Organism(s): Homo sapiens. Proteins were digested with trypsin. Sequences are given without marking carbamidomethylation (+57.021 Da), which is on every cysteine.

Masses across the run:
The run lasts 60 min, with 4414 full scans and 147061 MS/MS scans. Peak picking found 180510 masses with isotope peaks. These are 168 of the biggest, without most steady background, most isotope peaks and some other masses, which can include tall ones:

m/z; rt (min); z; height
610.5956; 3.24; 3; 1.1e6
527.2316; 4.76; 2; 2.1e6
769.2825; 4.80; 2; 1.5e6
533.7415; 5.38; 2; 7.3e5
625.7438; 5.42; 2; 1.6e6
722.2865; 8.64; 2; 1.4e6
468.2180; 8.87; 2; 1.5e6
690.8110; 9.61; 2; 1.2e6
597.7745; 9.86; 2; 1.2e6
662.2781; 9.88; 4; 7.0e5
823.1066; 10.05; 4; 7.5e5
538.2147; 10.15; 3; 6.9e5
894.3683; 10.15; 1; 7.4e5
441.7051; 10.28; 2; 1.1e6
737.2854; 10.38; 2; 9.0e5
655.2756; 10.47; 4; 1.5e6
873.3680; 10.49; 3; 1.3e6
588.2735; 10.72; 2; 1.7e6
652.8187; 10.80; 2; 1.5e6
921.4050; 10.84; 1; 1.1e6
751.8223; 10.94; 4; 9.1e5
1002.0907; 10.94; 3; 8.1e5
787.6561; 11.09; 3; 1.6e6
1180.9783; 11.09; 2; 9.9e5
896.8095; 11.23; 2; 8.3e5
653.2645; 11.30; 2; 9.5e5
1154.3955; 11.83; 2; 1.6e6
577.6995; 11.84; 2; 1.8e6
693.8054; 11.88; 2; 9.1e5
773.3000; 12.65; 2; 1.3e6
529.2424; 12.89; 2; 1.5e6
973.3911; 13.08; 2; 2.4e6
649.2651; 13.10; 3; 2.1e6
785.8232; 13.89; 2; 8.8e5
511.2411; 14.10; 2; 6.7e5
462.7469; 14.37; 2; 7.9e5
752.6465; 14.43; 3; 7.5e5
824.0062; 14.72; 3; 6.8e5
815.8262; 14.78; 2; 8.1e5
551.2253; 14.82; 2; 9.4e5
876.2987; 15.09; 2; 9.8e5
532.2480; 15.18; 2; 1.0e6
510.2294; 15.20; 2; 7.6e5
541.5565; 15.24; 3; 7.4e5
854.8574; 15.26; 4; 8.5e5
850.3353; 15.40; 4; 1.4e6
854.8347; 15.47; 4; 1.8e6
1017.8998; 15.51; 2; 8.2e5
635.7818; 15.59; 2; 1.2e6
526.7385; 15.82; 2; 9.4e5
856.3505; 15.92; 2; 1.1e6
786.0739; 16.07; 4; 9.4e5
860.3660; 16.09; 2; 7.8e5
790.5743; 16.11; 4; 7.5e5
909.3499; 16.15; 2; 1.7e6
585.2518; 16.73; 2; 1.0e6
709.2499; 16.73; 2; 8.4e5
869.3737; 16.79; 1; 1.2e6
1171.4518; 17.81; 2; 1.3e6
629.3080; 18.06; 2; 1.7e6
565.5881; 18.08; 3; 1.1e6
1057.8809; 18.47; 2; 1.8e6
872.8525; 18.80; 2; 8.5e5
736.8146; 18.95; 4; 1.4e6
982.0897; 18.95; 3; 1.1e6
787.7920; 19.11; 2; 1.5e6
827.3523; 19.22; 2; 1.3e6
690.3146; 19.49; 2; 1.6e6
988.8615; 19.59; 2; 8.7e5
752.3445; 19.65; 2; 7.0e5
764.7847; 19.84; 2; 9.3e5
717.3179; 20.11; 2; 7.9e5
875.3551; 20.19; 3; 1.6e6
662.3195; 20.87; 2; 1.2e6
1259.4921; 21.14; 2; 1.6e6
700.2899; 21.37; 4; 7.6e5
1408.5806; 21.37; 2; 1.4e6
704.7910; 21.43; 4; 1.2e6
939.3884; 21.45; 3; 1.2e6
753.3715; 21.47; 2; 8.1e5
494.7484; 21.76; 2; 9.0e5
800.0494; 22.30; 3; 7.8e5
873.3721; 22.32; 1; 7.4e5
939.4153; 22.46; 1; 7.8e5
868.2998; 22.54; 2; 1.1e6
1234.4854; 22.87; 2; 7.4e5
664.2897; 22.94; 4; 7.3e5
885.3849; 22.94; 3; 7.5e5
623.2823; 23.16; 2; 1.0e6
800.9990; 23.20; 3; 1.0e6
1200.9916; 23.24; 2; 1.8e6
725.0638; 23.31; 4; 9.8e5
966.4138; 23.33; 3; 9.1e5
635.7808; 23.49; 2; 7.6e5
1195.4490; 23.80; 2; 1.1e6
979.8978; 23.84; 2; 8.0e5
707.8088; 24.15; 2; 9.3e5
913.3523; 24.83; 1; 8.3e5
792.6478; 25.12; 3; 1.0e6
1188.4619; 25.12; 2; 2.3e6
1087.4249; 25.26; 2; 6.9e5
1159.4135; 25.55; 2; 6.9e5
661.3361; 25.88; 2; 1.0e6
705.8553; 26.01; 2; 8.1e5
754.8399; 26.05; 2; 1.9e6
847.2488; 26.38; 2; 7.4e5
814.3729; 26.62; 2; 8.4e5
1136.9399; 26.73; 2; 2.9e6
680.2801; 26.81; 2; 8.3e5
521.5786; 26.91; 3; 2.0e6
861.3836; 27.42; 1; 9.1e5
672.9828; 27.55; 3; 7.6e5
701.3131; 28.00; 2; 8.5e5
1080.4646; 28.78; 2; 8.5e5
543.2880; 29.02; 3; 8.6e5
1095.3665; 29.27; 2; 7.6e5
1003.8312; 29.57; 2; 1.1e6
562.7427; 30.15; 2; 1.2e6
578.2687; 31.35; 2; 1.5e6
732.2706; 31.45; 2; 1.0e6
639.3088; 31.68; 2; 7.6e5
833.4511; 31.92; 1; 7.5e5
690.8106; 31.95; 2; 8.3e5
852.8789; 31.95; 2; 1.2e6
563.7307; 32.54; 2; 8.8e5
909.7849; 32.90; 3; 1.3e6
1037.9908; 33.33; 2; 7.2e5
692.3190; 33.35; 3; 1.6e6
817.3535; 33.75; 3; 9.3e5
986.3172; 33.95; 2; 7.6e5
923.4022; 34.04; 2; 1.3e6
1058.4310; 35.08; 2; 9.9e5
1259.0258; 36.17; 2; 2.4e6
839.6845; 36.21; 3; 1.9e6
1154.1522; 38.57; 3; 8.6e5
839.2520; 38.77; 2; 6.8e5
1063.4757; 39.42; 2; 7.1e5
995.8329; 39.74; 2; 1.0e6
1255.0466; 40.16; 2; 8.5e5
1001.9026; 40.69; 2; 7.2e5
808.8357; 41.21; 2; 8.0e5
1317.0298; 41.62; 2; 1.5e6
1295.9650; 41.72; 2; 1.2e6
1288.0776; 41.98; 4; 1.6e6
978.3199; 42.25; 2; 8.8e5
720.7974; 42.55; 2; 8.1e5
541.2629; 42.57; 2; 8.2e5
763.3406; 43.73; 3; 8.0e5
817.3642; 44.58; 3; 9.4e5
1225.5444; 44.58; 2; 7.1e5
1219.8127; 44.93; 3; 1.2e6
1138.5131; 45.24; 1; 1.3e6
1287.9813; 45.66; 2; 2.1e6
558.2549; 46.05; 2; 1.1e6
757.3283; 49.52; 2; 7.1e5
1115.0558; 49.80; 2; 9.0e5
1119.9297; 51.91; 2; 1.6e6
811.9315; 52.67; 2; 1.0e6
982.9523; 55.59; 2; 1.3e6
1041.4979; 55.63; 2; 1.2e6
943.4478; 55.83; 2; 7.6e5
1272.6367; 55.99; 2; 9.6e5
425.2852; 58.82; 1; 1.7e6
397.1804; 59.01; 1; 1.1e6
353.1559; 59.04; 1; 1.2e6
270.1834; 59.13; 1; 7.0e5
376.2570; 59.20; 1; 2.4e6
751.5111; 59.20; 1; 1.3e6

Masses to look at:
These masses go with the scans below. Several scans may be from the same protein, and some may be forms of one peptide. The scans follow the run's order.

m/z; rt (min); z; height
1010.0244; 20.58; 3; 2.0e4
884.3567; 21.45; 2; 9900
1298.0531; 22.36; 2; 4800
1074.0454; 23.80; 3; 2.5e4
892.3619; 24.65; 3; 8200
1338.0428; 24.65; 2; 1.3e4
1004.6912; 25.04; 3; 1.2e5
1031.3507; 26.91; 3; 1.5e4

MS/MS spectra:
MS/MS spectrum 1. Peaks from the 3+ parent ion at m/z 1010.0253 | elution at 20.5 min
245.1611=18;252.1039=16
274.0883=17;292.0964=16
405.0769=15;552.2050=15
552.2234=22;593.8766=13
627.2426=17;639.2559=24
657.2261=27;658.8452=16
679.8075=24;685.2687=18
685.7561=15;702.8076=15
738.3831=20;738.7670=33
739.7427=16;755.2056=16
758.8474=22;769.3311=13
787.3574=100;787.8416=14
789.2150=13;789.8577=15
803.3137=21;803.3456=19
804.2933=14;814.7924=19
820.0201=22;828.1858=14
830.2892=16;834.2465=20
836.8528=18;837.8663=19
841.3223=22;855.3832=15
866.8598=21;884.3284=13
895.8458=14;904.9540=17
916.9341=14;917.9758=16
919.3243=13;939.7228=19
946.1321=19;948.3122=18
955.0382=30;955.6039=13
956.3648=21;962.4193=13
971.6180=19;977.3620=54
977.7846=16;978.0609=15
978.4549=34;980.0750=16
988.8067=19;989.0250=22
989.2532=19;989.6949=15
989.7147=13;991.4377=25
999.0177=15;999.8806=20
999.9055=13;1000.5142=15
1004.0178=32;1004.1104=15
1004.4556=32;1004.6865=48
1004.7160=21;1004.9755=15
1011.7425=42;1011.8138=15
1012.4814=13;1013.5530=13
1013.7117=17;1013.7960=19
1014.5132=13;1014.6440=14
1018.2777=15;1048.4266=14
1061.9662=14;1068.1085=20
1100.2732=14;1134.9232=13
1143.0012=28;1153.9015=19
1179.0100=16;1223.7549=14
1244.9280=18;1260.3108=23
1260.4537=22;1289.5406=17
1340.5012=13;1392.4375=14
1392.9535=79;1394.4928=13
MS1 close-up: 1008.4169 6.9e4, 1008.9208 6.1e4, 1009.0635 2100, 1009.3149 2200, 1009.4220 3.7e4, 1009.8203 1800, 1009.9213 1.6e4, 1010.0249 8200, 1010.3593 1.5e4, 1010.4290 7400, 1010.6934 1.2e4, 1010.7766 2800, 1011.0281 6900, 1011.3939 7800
Sequence: HNQGDSDDDVEETHPM(+15.99)DGNDSDY(+79.97)DPK, probability 35%; else HNQGDS(+79.97)DDDVEETHPM(+15.99)DGNDSDYDPK, probability 20%
From: REST corepressor 3 (RCOR3, Q9P2K3), if the peptide is right
Interpreted peaks under the best match: 552.2234 -> b5; 639.2559 -> b6; 804.2933 -> y6; 919.3243 -> y7

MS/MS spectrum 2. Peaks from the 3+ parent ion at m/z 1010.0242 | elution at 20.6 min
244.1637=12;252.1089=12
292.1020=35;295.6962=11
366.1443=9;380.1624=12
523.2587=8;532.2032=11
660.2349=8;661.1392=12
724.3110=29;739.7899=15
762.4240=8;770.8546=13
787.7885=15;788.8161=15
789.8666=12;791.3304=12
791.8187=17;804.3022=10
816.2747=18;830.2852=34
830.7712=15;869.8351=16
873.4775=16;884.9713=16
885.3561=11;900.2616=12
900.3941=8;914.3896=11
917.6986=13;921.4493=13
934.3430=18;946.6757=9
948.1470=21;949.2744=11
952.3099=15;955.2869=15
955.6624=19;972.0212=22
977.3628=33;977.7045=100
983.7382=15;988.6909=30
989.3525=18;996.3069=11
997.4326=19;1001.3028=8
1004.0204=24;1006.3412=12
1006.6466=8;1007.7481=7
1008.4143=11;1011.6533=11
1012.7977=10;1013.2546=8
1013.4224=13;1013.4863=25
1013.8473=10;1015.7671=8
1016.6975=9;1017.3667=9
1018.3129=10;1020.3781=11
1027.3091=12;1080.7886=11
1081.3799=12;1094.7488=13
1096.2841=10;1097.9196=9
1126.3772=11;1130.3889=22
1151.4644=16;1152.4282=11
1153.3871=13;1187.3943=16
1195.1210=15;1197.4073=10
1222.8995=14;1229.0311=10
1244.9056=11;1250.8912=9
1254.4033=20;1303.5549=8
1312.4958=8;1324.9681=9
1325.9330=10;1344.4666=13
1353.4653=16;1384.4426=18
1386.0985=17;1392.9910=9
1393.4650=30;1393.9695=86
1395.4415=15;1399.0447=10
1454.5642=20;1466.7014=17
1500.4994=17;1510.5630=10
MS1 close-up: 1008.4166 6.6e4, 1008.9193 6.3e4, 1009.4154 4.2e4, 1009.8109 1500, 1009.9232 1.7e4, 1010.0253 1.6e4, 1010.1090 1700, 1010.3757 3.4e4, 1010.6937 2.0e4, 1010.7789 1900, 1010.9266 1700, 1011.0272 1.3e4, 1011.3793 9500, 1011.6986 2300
Sequence: HNQGDS(+79.97)DDDVEETHPM(+15.99)DGNDSDYDPK, probability 90%
From: REST corepressor 3 (RCOR3, Q9P2K3)
Interpreted peaks: 244.1637 -> y2; 252.1089 -> b2; 380.1624 -> b3; 724.3110 -> y6; 804.3022 -> y14^2+; 830.2852 -> b14^2+; 949.2744 -> b8; 952.3099 -> b16^2+; 977.3628 -> precursor-H3PO4^3+; 977.7045 -> precursor-H3PO4^3+ iso1; 988.6909 -> precursor-CH4SO^3+; 989.3525 -> b18-H3PO4^2+; 1004.0204 -> precursor-H2O^3+; 1097.9196 -> y19^2+; 1187.3943 -> b21-H2O^2+; 1244.9056 -> b22-H2O^2+; 1324.9681 -> y23^2+; 1384.4426 -> b24-NH3^2+

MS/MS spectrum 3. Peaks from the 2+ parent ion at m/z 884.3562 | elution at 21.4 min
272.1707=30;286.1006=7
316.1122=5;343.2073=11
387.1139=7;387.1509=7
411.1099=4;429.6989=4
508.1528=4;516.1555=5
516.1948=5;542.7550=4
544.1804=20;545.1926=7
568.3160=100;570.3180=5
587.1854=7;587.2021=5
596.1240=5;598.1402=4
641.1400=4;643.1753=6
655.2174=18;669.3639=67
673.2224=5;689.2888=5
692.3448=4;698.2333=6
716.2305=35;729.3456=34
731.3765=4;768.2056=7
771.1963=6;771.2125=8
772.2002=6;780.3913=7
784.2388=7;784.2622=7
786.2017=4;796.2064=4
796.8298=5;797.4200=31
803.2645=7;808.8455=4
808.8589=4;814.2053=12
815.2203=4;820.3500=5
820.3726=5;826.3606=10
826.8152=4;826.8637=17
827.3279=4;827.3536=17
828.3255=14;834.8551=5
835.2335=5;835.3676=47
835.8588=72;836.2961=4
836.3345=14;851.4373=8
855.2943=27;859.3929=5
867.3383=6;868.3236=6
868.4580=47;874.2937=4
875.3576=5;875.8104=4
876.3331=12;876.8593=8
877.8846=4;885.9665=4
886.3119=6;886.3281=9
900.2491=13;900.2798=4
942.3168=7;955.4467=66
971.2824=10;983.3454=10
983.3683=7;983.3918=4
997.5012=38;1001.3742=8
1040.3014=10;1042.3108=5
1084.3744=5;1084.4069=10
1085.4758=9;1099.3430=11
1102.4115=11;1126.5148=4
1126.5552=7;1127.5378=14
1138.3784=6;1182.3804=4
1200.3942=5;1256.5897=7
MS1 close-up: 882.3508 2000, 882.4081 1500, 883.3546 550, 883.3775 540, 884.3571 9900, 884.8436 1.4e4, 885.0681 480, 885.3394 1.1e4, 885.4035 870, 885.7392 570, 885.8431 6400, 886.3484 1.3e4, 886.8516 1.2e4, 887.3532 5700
Sequence: S(+79.97)TDEEEEAQTPQAPR, probability 80%; else ST(+79.97)DEEEEAQTPQAPR, probability 15%
From: REST corepressor 3 (RCOR3, Q9P2K3)
Interpreted peaks under the best match: 272.1707 -> y2; 286.1006 -> b3-H3PO4; 343.2073 -> y3; 544.1804 -> b5-H3PO4; 568.3160 -> y5; 669.3639 -> y6; 673.2224 -> b6-H3PO4; 771.2125 -> b6; 780.3913 -> y7-NH3; 797.4200 -> y7; 835.3676 -> precursor-H3PO4^2+; 851.4373 -> y8-NH3; 868.4580 -> y8; 875.3576 -> precursor-H2O^2+; 900.2491 -> b7; 971.2824 -> b8; 997.5012 -> y9; 1001.3742 -> b9-H3PO4; 1099.3430 -> b9; 1102.4115 -> b10-H3PO4; 1126.5552 -> y10; 1182.3804 -> b10-H2O; 1200.3942 -> b10

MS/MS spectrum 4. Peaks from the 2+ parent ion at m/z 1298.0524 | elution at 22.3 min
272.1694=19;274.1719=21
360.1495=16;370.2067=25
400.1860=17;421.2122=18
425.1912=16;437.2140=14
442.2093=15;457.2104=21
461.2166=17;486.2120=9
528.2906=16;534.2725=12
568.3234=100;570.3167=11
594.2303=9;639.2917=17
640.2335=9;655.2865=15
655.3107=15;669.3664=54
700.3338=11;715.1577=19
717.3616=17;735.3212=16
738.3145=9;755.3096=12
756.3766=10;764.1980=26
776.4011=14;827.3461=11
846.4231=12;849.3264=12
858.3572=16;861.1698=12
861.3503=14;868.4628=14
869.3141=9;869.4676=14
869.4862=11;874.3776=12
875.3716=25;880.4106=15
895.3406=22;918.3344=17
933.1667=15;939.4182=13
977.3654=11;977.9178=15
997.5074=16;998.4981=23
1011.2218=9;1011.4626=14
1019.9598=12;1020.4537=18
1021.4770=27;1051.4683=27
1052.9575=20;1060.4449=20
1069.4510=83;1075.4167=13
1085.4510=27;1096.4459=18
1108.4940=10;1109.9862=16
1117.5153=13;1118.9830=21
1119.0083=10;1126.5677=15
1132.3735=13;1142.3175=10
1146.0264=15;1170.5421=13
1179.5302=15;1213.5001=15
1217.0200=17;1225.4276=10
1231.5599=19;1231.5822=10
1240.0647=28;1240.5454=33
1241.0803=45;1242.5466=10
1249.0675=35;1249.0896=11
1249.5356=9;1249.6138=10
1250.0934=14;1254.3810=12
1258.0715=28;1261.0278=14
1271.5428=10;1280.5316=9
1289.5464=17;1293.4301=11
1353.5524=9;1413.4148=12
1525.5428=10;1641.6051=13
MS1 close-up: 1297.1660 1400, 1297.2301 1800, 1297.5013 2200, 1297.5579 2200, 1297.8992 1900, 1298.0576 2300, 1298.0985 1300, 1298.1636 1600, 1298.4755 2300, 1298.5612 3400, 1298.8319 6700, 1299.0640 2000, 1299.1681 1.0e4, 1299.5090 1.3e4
Sequence: SASNVPSGKST(+79.97)DEEEEAQTPQAPR, probability 40%; else SASNVPSGKS(+79.97)TDEEEEAQTPQAPR, probability 40%; else SASNVPS(+79.97)GKSTDEEEEAQTPQAPR, probability 5%
From: REST corepressor 3 (RCOR3, Q9P2K3)
Interpreted peaks under the best match: 272.1694 -> y2; 360.1495 -> b4; 370.2067 -> int PSGK; 568.3234 -> y5; 669.3664 -> y6; 700.3338 -> b8; 868.4628 -> y8; 869.4676 -> y8 iso1; 997.5074 -> y9; 998.4981 -> b11-H3PO4; 1019.9598 -> y19-H3PO4^2+; 1020.4537 -> y19-H3PO4^2+ iso1; 1060.4449 -> y19-NH3^2+; 1096.4459 -> b11; 1109.9862 -> y20-NH3^2+; 1126.5677 -> y10; 1242.5466 -> b13-H3PO4; 1249.0675 -> precursor-H3PO4^2+; 1289.5464 -> precursor-NH3^2+

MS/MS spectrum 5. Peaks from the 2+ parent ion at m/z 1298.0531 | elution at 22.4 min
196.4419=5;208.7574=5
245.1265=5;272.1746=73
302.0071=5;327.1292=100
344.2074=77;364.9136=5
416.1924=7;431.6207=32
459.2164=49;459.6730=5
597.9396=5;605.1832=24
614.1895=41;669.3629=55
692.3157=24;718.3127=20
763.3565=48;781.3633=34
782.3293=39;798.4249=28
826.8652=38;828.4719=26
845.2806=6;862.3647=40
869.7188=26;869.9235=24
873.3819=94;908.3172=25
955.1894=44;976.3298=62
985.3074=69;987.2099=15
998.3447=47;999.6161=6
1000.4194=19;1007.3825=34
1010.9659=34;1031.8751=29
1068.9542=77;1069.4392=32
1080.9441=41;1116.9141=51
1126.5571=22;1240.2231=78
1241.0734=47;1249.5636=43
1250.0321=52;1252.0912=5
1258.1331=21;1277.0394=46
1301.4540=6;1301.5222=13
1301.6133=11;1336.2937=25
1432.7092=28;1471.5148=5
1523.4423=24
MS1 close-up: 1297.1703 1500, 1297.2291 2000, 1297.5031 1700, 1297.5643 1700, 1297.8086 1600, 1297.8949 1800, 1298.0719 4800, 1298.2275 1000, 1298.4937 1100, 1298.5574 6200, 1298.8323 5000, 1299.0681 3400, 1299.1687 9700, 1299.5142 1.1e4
Sequence: SASNVPSGKS(+79.97)TDEEEEAQTPQAPR, probability 25%; else SASNVPSGKST(+79.97)DEEEEAQTPQAPR, probability 20%; else SASNVPS(+79.97)GKSTDEEEEAQTPQAPR, probability 15%
From: REST corepressor 3 (RCOR3, Q9P2K3), if the peptide is right
Interpreted peaks under the best match: 272.1746 -> y2; 459.2164 -> b5; 669.3629 -> y6; 1068.9542 -> y19^2+; 1126.5571 -> y10

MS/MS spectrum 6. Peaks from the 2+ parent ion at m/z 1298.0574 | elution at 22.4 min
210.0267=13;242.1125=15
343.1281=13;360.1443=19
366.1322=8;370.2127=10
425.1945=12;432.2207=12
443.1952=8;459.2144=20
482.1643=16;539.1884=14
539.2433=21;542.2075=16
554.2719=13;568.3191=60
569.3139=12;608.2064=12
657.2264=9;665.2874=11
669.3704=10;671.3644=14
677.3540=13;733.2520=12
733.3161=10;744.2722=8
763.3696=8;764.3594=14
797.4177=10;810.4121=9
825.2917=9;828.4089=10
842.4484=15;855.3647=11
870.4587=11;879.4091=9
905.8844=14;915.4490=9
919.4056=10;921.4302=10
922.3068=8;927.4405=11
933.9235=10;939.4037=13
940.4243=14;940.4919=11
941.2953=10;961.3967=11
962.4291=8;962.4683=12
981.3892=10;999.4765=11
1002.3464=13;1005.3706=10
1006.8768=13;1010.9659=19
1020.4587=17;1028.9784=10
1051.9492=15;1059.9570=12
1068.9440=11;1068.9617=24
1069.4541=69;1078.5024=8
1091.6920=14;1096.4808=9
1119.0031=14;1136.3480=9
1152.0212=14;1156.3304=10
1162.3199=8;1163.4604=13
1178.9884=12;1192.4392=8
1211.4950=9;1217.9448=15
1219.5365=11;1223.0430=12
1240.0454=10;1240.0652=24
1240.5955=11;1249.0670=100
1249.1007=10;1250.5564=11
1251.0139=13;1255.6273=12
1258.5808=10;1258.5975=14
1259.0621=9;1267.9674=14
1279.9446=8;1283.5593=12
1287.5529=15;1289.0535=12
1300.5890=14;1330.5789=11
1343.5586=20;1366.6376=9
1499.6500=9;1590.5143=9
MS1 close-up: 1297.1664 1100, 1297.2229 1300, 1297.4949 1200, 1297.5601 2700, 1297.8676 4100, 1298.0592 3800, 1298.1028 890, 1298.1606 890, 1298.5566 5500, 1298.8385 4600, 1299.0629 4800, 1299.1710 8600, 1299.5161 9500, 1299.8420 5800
Sequence: SASNVPSGKST(+79.97)DEEEEAQTPQAPR, probability 55%; else S(+79.97)ASNVPSGKSTDEEEEAQTPQAPR, probability 15%; else SASNVPSGKS(+79.97)TDEEEEAQTPQAPR, probability 10%
From: REST corepressor 3 (RCOR3, Q9P2K3)
Interpreted peaks under the best match: 242.1125 -> int PSG; 343.1281 -> b4-NH3; 360.1443 -> b4; 459.2144 -> b5; 539.2433 -> b6-NH3; 568.3191 -> y5; 669.3704 -> y6; 797.4177 -> y7; 810.4121 -> b9-H2O; 828.4089 -> b9; 915.4490 -> b10; 939.4037 -> y16-H2O^2+; 1059.9570 -> y19-H2O^2+; 1068.9617 -> y19^2+; 1096.4808 -> b11; 1211.4950 -> b12; 1249.0670 -> precursor-H3PO4^2+; 1289.0535 -> precursor-H2O^2+; 1366.6376 -> y12-H2O; 1499.6500 -> y13

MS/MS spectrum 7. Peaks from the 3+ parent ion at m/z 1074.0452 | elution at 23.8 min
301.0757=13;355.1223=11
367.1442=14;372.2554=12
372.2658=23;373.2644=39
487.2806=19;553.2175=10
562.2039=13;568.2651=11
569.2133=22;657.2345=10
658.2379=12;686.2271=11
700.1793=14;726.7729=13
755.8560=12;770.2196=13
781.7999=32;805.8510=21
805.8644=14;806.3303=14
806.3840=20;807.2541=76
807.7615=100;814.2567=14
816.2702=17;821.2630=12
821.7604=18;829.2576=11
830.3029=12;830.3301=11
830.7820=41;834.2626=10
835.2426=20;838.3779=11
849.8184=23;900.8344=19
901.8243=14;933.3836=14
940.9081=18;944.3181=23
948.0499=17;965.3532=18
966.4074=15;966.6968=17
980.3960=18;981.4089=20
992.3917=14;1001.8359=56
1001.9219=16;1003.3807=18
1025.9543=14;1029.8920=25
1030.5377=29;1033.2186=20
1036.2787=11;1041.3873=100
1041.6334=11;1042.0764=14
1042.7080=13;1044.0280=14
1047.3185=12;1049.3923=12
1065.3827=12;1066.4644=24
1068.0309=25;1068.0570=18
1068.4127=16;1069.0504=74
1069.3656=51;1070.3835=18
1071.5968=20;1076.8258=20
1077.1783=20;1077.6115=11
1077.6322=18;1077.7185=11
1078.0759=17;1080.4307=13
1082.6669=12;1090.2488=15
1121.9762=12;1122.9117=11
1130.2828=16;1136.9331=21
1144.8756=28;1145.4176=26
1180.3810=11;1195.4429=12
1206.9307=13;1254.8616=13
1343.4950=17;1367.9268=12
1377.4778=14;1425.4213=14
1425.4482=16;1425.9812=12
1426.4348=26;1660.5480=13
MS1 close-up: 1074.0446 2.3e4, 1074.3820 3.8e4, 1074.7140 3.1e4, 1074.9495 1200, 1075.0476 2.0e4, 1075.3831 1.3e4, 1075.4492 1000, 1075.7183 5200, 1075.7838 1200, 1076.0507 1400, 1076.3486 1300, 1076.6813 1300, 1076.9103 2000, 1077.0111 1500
Sequence: HNQGDS(+79.97)DDDVEETHPMDGNDS(+79.97)DYDPKK, probability 50%; else HNQGDS(+79.97)DDDVEETHPMDGNDSDY(+79.97)DPKK, probability 30%
From: REST corepressor 3 (RCOR3, Q9P2K3)
Interpreted peaks under the best match: 372.2554 -> y3; 487.2806 -> y4; 658.2379 -> y11-H2O^2+; 821.2630 -> b14-H2O^2+; 821.7604 -> b14-NH3^2+; 849.8184 -> y14^2+; 944.3181 -> b16^2+; 980.3960 -> y17-H3PO4^2+; 1001.8359 -> b17^2+; 1041.3873 -> precursor-H3PO4^3+; 1065.3827 -> b10-H3PO4; 1068.0309 -> precursor-H2O^3+; 1144.8756 -> b20^2+

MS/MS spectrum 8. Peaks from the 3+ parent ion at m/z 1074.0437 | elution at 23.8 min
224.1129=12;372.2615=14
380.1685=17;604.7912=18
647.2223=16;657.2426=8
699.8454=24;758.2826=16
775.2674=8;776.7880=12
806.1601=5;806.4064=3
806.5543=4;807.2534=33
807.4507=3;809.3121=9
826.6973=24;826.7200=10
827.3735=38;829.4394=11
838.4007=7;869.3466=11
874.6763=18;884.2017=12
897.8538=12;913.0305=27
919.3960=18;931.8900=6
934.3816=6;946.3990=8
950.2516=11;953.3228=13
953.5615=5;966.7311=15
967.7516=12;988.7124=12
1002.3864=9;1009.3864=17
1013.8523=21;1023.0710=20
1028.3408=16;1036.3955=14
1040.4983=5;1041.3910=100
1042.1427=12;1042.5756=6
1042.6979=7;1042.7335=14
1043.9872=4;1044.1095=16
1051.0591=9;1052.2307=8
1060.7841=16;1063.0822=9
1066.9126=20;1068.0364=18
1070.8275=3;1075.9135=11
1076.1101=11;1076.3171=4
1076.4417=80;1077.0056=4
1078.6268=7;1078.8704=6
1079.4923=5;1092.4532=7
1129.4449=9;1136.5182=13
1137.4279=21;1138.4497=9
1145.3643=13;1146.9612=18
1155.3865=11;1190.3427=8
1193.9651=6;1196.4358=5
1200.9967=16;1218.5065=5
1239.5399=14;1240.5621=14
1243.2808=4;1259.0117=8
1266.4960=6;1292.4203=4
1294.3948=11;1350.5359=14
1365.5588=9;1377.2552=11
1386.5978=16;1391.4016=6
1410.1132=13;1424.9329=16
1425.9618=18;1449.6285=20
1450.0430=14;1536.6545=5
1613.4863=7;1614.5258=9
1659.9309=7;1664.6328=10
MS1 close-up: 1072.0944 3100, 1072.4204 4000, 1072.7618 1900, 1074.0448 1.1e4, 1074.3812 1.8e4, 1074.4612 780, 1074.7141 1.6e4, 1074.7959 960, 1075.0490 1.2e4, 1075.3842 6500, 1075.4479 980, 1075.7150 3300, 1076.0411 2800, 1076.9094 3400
Sequence: HNQGDS(+79.97)DDDVEETHPMDGNDSDY(+79.97)DPKK, probability 35%; else HNQGDS(+79.97)DDDVEET(+79.97)HPMDGNDSDYDPKK, probability 20%
From: REST corepressor 3 (RCOR3, Q9P2K3), if the peptide is right
Interpreted peaks under the best match: 224.1129 -> a2; 372.2615 -> y3; 380.1685 -> b3; 1041.3910 -> precursor-H3PO4^3+; 1068.0364 -> precursor-H2O^3+; 1078.8704 -> b19-NH3^2+; 1145.3643 -> b10-H2O; 1193.9651 -> y20^2+; 1292.4203 -> b11; 1424.9329 -> b24^2+

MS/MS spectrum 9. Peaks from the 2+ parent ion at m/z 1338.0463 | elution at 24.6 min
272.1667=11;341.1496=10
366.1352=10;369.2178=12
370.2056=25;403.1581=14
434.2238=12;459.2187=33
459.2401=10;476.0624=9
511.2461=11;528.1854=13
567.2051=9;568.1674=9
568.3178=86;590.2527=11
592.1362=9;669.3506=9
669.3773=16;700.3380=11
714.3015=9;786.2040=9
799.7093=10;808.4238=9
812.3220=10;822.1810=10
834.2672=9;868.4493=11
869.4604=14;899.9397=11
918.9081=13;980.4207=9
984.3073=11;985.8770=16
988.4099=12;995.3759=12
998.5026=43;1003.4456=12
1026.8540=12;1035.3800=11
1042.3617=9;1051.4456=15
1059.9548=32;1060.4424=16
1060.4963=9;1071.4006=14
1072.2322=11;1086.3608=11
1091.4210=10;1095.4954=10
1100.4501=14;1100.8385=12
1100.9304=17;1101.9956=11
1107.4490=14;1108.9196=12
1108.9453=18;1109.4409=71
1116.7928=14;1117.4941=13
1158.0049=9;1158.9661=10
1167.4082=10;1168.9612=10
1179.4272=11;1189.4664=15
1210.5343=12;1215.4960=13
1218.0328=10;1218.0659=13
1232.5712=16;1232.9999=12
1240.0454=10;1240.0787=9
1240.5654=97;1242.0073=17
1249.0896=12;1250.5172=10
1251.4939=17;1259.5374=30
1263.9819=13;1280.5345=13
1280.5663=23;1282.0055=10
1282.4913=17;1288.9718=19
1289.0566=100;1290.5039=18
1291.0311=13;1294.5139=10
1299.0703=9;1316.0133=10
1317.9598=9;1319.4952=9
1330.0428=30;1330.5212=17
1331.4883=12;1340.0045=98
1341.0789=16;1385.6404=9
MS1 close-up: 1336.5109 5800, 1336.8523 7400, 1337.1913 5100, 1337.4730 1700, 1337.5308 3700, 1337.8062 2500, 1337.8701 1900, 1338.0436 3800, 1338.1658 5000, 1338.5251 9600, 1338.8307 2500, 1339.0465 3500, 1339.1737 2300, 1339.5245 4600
Sequence: SASNVPSGKS(+79.97)T(+79.97)DEEEEAQTPQAPR, probability 40%; else SASNVPS(+79.97)GKS(+79.97)TDEEEEAQTPQAPR, probability 25%; else SASNVPS(+79.97)GKST(+79.97)DEEEEAQTPQAPR, probability 15%
From: REST corepressor 3 (RCOR3, Q9P2K3)
Interpreted peaks under the best match: 272.1667 -> y2; 370.2056 -> int PSGK; 459.2187 -> b5; 568.3178 -> y5; 592.1362 -> int KS(+79.97)T(+79.97)D; 669.3773 -> y6; 700.3380 -> b8; 868.4493 -> y8; 1059.9548 -> y19-H3PO4^2+; 1108.9453 -> y19^2+; 1215.4960 -> y21^2+; 1242.0073 -> b23-H2O^2+; 1250.5172 -> y22-NH3^2+; 1289.0566 -> precursor-H3PO4^2+; 1294.5139 -> y23^2+

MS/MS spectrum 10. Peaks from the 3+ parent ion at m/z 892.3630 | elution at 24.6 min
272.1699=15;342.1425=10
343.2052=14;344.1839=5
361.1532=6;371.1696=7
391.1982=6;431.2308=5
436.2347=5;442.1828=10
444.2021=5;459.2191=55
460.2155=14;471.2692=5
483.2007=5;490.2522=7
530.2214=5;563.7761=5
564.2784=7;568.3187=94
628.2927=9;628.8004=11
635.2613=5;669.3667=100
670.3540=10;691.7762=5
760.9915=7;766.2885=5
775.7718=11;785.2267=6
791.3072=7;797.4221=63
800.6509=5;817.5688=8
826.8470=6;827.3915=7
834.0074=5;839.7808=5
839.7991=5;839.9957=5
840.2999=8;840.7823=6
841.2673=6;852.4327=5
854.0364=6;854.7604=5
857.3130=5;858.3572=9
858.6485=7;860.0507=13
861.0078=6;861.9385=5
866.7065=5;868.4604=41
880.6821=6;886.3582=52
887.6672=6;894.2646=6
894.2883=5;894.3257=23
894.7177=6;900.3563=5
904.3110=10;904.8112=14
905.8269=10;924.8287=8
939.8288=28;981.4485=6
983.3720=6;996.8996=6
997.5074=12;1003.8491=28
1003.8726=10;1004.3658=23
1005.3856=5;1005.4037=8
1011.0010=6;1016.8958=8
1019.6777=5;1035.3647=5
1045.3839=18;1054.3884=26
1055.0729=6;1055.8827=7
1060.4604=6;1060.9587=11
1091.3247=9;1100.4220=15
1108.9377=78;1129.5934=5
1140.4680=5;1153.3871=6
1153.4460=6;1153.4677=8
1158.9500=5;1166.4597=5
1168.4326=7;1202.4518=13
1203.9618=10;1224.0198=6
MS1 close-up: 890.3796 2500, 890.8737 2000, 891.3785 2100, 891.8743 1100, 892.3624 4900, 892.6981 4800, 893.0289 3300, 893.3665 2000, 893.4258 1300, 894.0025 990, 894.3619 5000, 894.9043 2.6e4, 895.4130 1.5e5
Sequence: SASNVPSGKS(+79.97)T(+79.97)DEEEEAQTPQAPR, probability 65%; else SASNVPS(+79.97)GKS(+79.97)TDEEEEAQTPQAPR, probability 20%; else SASNVPS(+79.97)GKST(+79.97)DEEEEAQTPQAPR, probability 10%
From: REST corepressor 3 (RCOR3, Q9P2K3)
Interpreted peaks under the best match: 272.1699 -> y2; 342.1425 -> b4-H2O; 343.2052 -> y3; 459.2191 -> b5; 471.2692 -> y4; 490.2522 -> y9-H2O^2+; 563.7761 -> y10^2+; 568.3187 -> y5; 628.2927 -> y11^2+; 628.8004 -> y11^2+ iso1; 669.3667 -> y6; 797.4221 -> y7; 839.7991 -> b15^2+; 840.2999 -> b15^2+ iso1; 868.4604 -> y8; 886.3582 -> precursor-H2O^3+; 904.3110 -> b16^2+; 904.8112 -> b16^2+ iso1; 939.8288 -> b17^2+; 997.5074 -> y9; 1003.8726 -> b18^2+; 1004.3658 -> b18^2+ iso1; 1005.4037 -> b19-H3PO4^2+; 1016.8958 -> y17^2+; 1045.3839 -> b19-H2O^2+; 1054.3884 -> b19^2+; 1100.4220 -> y19-NH3^2+; 1108.9377 -> y19^2+; 1153.4677 -> b22-H3PO4^2+; 1202.4518 -> b22^2+

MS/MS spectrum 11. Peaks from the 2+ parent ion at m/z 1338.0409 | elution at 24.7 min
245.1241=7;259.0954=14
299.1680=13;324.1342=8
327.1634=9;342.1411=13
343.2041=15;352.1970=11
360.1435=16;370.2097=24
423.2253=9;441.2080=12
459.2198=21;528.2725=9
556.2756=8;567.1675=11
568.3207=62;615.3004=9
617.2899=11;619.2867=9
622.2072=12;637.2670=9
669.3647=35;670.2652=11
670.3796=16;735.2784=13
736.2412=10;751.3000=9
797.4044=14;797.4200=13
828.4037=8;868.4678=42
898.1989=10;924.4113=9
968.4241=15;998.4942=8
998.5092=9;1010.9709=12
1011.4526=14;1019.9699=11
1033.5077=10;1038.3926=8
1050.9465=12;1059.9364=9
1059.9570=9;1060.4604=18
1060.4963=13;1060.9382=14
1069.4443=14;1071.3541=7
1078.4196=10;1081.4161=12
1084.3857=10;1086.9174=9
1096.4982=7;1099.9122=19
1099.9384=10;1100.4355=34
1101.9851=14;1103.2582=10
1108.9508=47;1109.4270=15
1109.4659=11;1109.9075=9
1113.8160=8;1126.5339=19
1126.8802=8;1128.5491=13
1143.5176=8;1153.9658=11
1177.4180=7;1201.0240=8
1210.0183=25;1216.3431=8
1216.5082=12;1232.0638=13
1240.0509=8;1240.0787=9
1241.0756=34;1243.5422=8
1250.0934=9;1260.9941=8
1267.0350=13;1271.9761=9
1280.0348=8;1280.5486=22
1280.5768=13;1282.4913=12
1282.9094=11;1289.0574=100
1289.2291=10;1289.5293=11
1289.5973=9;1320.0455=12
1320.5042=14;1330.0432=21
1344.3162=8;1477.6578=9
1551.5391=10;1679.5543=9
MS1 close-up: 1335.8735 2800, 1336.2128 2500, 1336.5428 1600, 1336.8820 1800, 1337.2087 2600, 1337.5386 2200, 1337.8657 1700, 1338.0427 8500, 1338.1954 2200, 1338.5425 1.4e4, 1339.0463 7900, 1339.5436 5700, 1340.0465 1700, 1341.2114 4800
Sequence: SASNVPSGKS(+79.97)T(+79.97)DEEEEAQTPQAPR, probability 45%; else SASNVPS(+79.97)GKS(+79.97)TDEEEEAQTPQAPR, probability 25%; else SASNVPS(+79.97)GKST(+79.97)DEEEEAQTPQAPR, probability 20%
From: REST corepressor 3 (RCOR3, Q9P2K3)
Interpreted peaks under the best match: 327.1634 -> int QTP; 342.1411 -> b4-H2O; 343.2041 -> y3; 370.2097 -> int PSGK; 441.2080 -> b5-H2O; 459.2198 -> b5; 556.2756 -> b6; 568.3207 -> y5; 669.3647 -> y6; 797.4200 -> y7; 868.4678 -> y8; 1059.9570 -> y19-H3PO4^2+; 1060.4604 -> y19-H3PO4^2+ iso1; 1099.9384 -> y19-H2O^2+; 1100.4355 -> y19-NH3^2+; 1108.9508 -> y19^2+; 1109.4659 -> y20-H3PO4^2+; 1126.5339 -> y10; 1210.0183 -> y22-H3PO4^2+; 1289.0574 -> precursor-H3PO4^2+

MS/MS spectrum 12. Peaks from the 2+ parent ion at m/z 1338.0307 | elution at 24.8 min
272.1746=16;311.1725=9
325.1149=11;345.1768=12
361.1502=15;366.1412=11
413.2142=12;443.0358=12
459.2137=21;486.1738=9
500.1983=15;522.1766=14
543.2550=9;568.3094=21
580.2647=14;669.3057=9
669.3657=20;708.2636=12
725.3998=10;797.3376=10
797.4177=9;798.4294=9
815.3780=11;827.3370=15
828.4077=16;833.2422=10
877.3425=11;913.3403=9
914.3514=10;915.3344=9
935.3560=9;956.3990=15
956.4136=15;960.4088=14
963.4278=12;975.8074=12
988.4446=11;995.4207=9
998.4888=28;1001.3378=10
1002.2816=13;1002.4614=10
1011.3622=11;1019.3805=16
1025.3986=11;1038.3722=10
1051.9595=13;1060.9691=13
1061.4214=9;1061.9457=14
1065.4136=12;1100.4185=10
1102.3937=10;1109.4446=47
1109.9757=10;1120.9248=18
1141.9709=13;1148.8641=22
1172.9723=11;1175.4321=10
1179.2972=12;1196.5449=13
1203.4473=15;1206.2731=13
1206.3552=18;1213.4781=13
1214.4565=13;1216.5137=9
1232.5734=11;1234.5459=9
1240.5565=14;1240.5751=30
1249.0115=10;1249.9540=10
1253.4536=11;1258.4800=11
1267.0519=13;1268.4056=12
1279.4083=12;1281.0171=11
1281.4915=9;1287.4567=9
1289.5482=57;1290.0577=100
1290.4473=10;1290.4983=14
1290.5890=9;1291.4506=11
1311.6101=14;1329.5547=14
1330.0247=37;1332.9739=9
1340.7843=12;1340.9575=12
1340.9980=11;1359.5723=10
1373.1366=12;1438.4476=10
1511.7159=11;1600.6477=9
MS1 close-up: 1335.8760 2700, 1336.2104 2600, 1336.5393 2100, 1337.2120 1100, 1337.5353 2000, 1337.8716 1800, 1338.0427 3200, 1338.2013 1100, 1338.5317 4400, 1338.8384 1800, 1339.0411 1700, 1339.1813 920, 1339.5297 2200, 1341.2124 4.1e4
Sequence: SASNVPSGKS(+79.97)T(+79.97)DEEEEAQTPQAPR, probability 35%; else S(+79.97)AS(+79.97)NVPSGKSTDEEEEAQTPQAPR, probability 10%; else S(+79.97)ASNVPSGKS(+79.97)TDEEEEAQTPQAPR, probability 10%; else S(+79.97)ASNVPSGKST(+79.97)DEEEEAQTPQAPR, probability 10%
From: REST corepressor 3 (RCOR3, Q9P2K3), if the peptide is right
Interpreted peaks under the best match: 272.1746 -> y2; 459.2137 -> b5; 568.3094 -> y5; 669.3657 -> y6; 797.4177 -> y7; 828.4077 -> b9; 915.3344 -> y15-H2O^2+; 995.4207 -> b10; 1100.4185 -> y19-NH3^2+; 1291.4506 -> b12; 1329.5547 -> precursor-NH3^2+

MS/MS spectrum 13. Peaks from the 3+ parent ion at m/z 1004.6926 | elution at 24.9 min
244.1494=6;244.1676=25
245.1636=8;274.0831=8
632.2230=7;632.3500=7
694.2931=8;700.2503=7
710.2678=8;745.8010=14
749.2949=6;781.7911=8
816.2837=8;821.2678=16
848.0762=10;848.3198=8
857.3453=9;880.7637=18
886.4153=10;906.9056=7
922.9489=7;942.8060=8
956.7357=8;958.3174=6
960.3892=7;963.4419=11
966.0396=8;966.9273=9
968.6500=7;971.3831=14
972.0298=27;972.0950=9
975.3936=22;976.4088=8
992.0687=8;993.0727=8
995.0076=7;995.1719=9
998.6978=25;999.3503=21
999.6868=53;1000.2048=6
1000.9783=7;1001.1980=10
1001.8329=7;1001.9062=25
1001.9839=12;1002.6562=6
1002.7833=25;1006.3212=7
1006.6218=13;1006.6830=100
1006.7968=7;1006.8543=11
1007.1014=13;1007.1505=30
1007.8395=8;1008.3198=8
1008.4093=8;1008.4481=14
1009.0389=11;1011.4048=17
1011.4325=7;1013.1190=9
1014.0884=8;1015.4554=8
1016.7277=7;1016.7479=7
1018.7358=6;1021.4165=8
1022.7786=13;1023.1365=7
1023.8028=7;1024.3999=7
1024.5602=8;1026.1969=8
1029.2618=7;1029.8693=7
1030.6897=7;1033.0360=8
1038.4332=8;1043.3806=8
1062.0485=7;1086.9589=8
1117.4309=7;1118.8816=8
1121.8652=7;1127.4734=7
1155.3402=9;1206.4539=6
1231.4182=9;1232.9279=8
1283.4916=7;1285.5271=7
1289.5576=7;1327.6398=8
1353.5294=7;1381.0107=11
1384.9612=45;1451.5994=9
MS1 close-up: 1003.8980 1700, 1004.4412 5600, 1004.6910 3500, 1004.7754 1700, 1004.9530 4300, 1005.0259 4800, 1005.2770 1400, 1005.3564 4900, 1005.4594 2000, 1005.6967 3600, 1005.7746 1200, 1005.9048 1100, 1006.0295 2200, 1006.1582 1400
Sequence: HNQGDS(+79.97)DDDVEETHPMDGNDSDYDPK, probability 50%; else HNQGDSDDDVEET(+79.97)HPMDGNDSDYDPK, probability 10%
From: REST corepressor 3 (RCOR3, Q9P2K3), if the peptide is right
Interpreted peaks under the best match: 244.1676 -> y2; 745.8010 -> y13^2+; 821.2678 -> b14-H2O^2+; 972.0298 -> precursor-H3PO4^3+; 998.6978 -> precursor-H2O^3+; 1001.8329 -> b17^2+; 1353.5294 -> y12; 1381.0107 -> y24^2+; 1384.9612 -> b24^2+

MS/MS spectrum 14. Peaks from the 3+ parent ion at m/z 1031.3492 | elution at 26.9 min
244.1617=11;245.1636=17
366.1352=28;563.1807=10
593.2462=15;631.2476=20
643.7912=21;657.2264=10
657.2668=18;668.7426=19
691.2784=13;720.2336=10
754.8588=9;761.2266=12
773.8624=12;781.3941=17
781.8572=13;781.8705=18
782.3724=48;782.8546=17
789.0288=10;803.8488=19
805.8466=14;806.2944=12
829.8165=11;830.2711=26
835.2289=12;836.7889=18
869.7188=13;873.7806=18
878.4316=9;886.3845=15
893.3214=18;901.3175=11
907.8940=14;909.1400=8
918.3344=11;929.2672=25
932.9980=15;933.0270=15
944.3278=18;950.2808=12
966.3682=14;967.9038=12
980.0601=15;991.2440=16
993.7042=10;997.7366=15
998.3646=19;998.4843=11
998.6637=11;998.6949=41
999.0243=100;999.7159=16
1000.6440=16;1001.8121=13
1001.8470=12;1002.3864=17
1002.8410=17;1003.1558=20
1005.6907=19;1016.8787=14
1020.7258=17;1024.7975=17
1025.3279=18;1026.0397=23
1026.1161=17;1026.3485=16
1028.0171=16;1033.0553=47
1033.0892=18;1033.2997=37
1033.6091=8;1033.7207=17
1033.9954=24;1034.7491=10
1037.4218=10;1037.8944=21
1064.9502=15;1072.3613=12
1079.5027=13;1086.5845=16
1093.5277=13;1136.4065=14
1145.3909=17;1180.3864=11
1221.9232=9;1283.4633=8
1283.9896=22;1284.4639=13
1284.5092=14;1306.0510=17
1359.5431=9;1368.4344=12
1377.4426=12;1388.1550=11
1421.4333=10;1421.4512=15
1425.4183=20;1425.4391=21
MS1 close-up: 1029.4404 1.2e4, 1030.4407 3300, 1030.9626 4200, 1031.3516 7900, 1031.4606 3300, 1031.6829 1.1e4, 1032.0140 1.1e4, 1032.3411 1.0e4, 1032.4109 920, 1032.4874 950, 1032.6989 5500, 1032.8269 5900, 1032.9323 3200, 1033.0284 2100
Sequence: HNQGDS(+79.97)DDDVEETHPMDGNDSDY(+79.97)DPK, probability 70%; else HNQGDS(+79.97)DDDVEETHPMDGNDS(+79.97)DYDPK, probability 5%; else HNQGDSDDDVEET(+79.97)HPMDGNDS(+79.97)DYDPK, probability 5%; else HNQGDSDDDVEET(+79.97)HPMDGNDSDY(+79.97)DPK, probability 5%
From: REST corepressor 3 (RCOR3, Q9P2K3)
Interpreted peaks under the best match: 244.1617 -> y2; 829.8165 -> b15-H3PO4^2+; 830.2711 -> b14^2+; 944.3278 -> b16^2+; 998.6949 -> precursor-H3PO4^3+; 999.0243 -> precursor-H3PO4^3+ iso1; 1001.8470 -> b17^2+; 1025.3279 -> precursor-H2O^3+; 1072.3613 -> y9-H2O; 1221.9232 -> y21-H3PO4^2+; 1421.4512 -> b12

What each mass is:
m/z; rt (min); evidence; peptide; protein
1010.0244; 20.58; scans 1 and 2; HNQGDS(+79.97)DDDVEETHPM(+15.99)DGNDSDYDPK; RCOR3
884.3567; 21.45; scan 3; S(+79.97)TDEEEEAQTPQAPR (site uncertain); RCOR3
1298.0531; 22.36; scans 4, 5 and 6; SASNVPSGKST(+79.97)DEEEEAQTPQAPR (site uncertain); RCOR3
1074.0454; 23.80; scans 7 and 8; HNQGDS(+79.97)DDDVEETHPMDGNDS(+79.97)DYDPKK (site uncertain); RCOR3
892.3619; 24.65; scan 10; SASNVPSGKS(+79.97)T(+79.97)DEEEEAQTPQAPR (site uncertain); RCOR3
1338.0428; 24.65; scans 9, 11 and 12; SASNVPSGKS(+79.97)T(+79.97)DEEEEAQTPQAPR (site uncertain); RCOR3
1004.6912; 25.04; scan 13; HNQGDS(+79.97)DDDVEETHPMDGNDSDYDPK (only a guess); RCOR3, if the peptide is right
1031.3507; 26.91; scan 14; HNQGDS(+79.97)DDDVEETHPMDGNDSDY(+79.97)DPK (site uncertain); RCOR3

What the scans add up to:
- Scans 2, 3, 4, 6, 7, 9, 10, 11 and 14: 4 peptides of REST corepressor 3 (RCOR3, Q9P2K3). These scans cover residues 151-177 and 366-389 of its 495 residues. Scans 1, 5, 8, 12 and 13 may belong here too.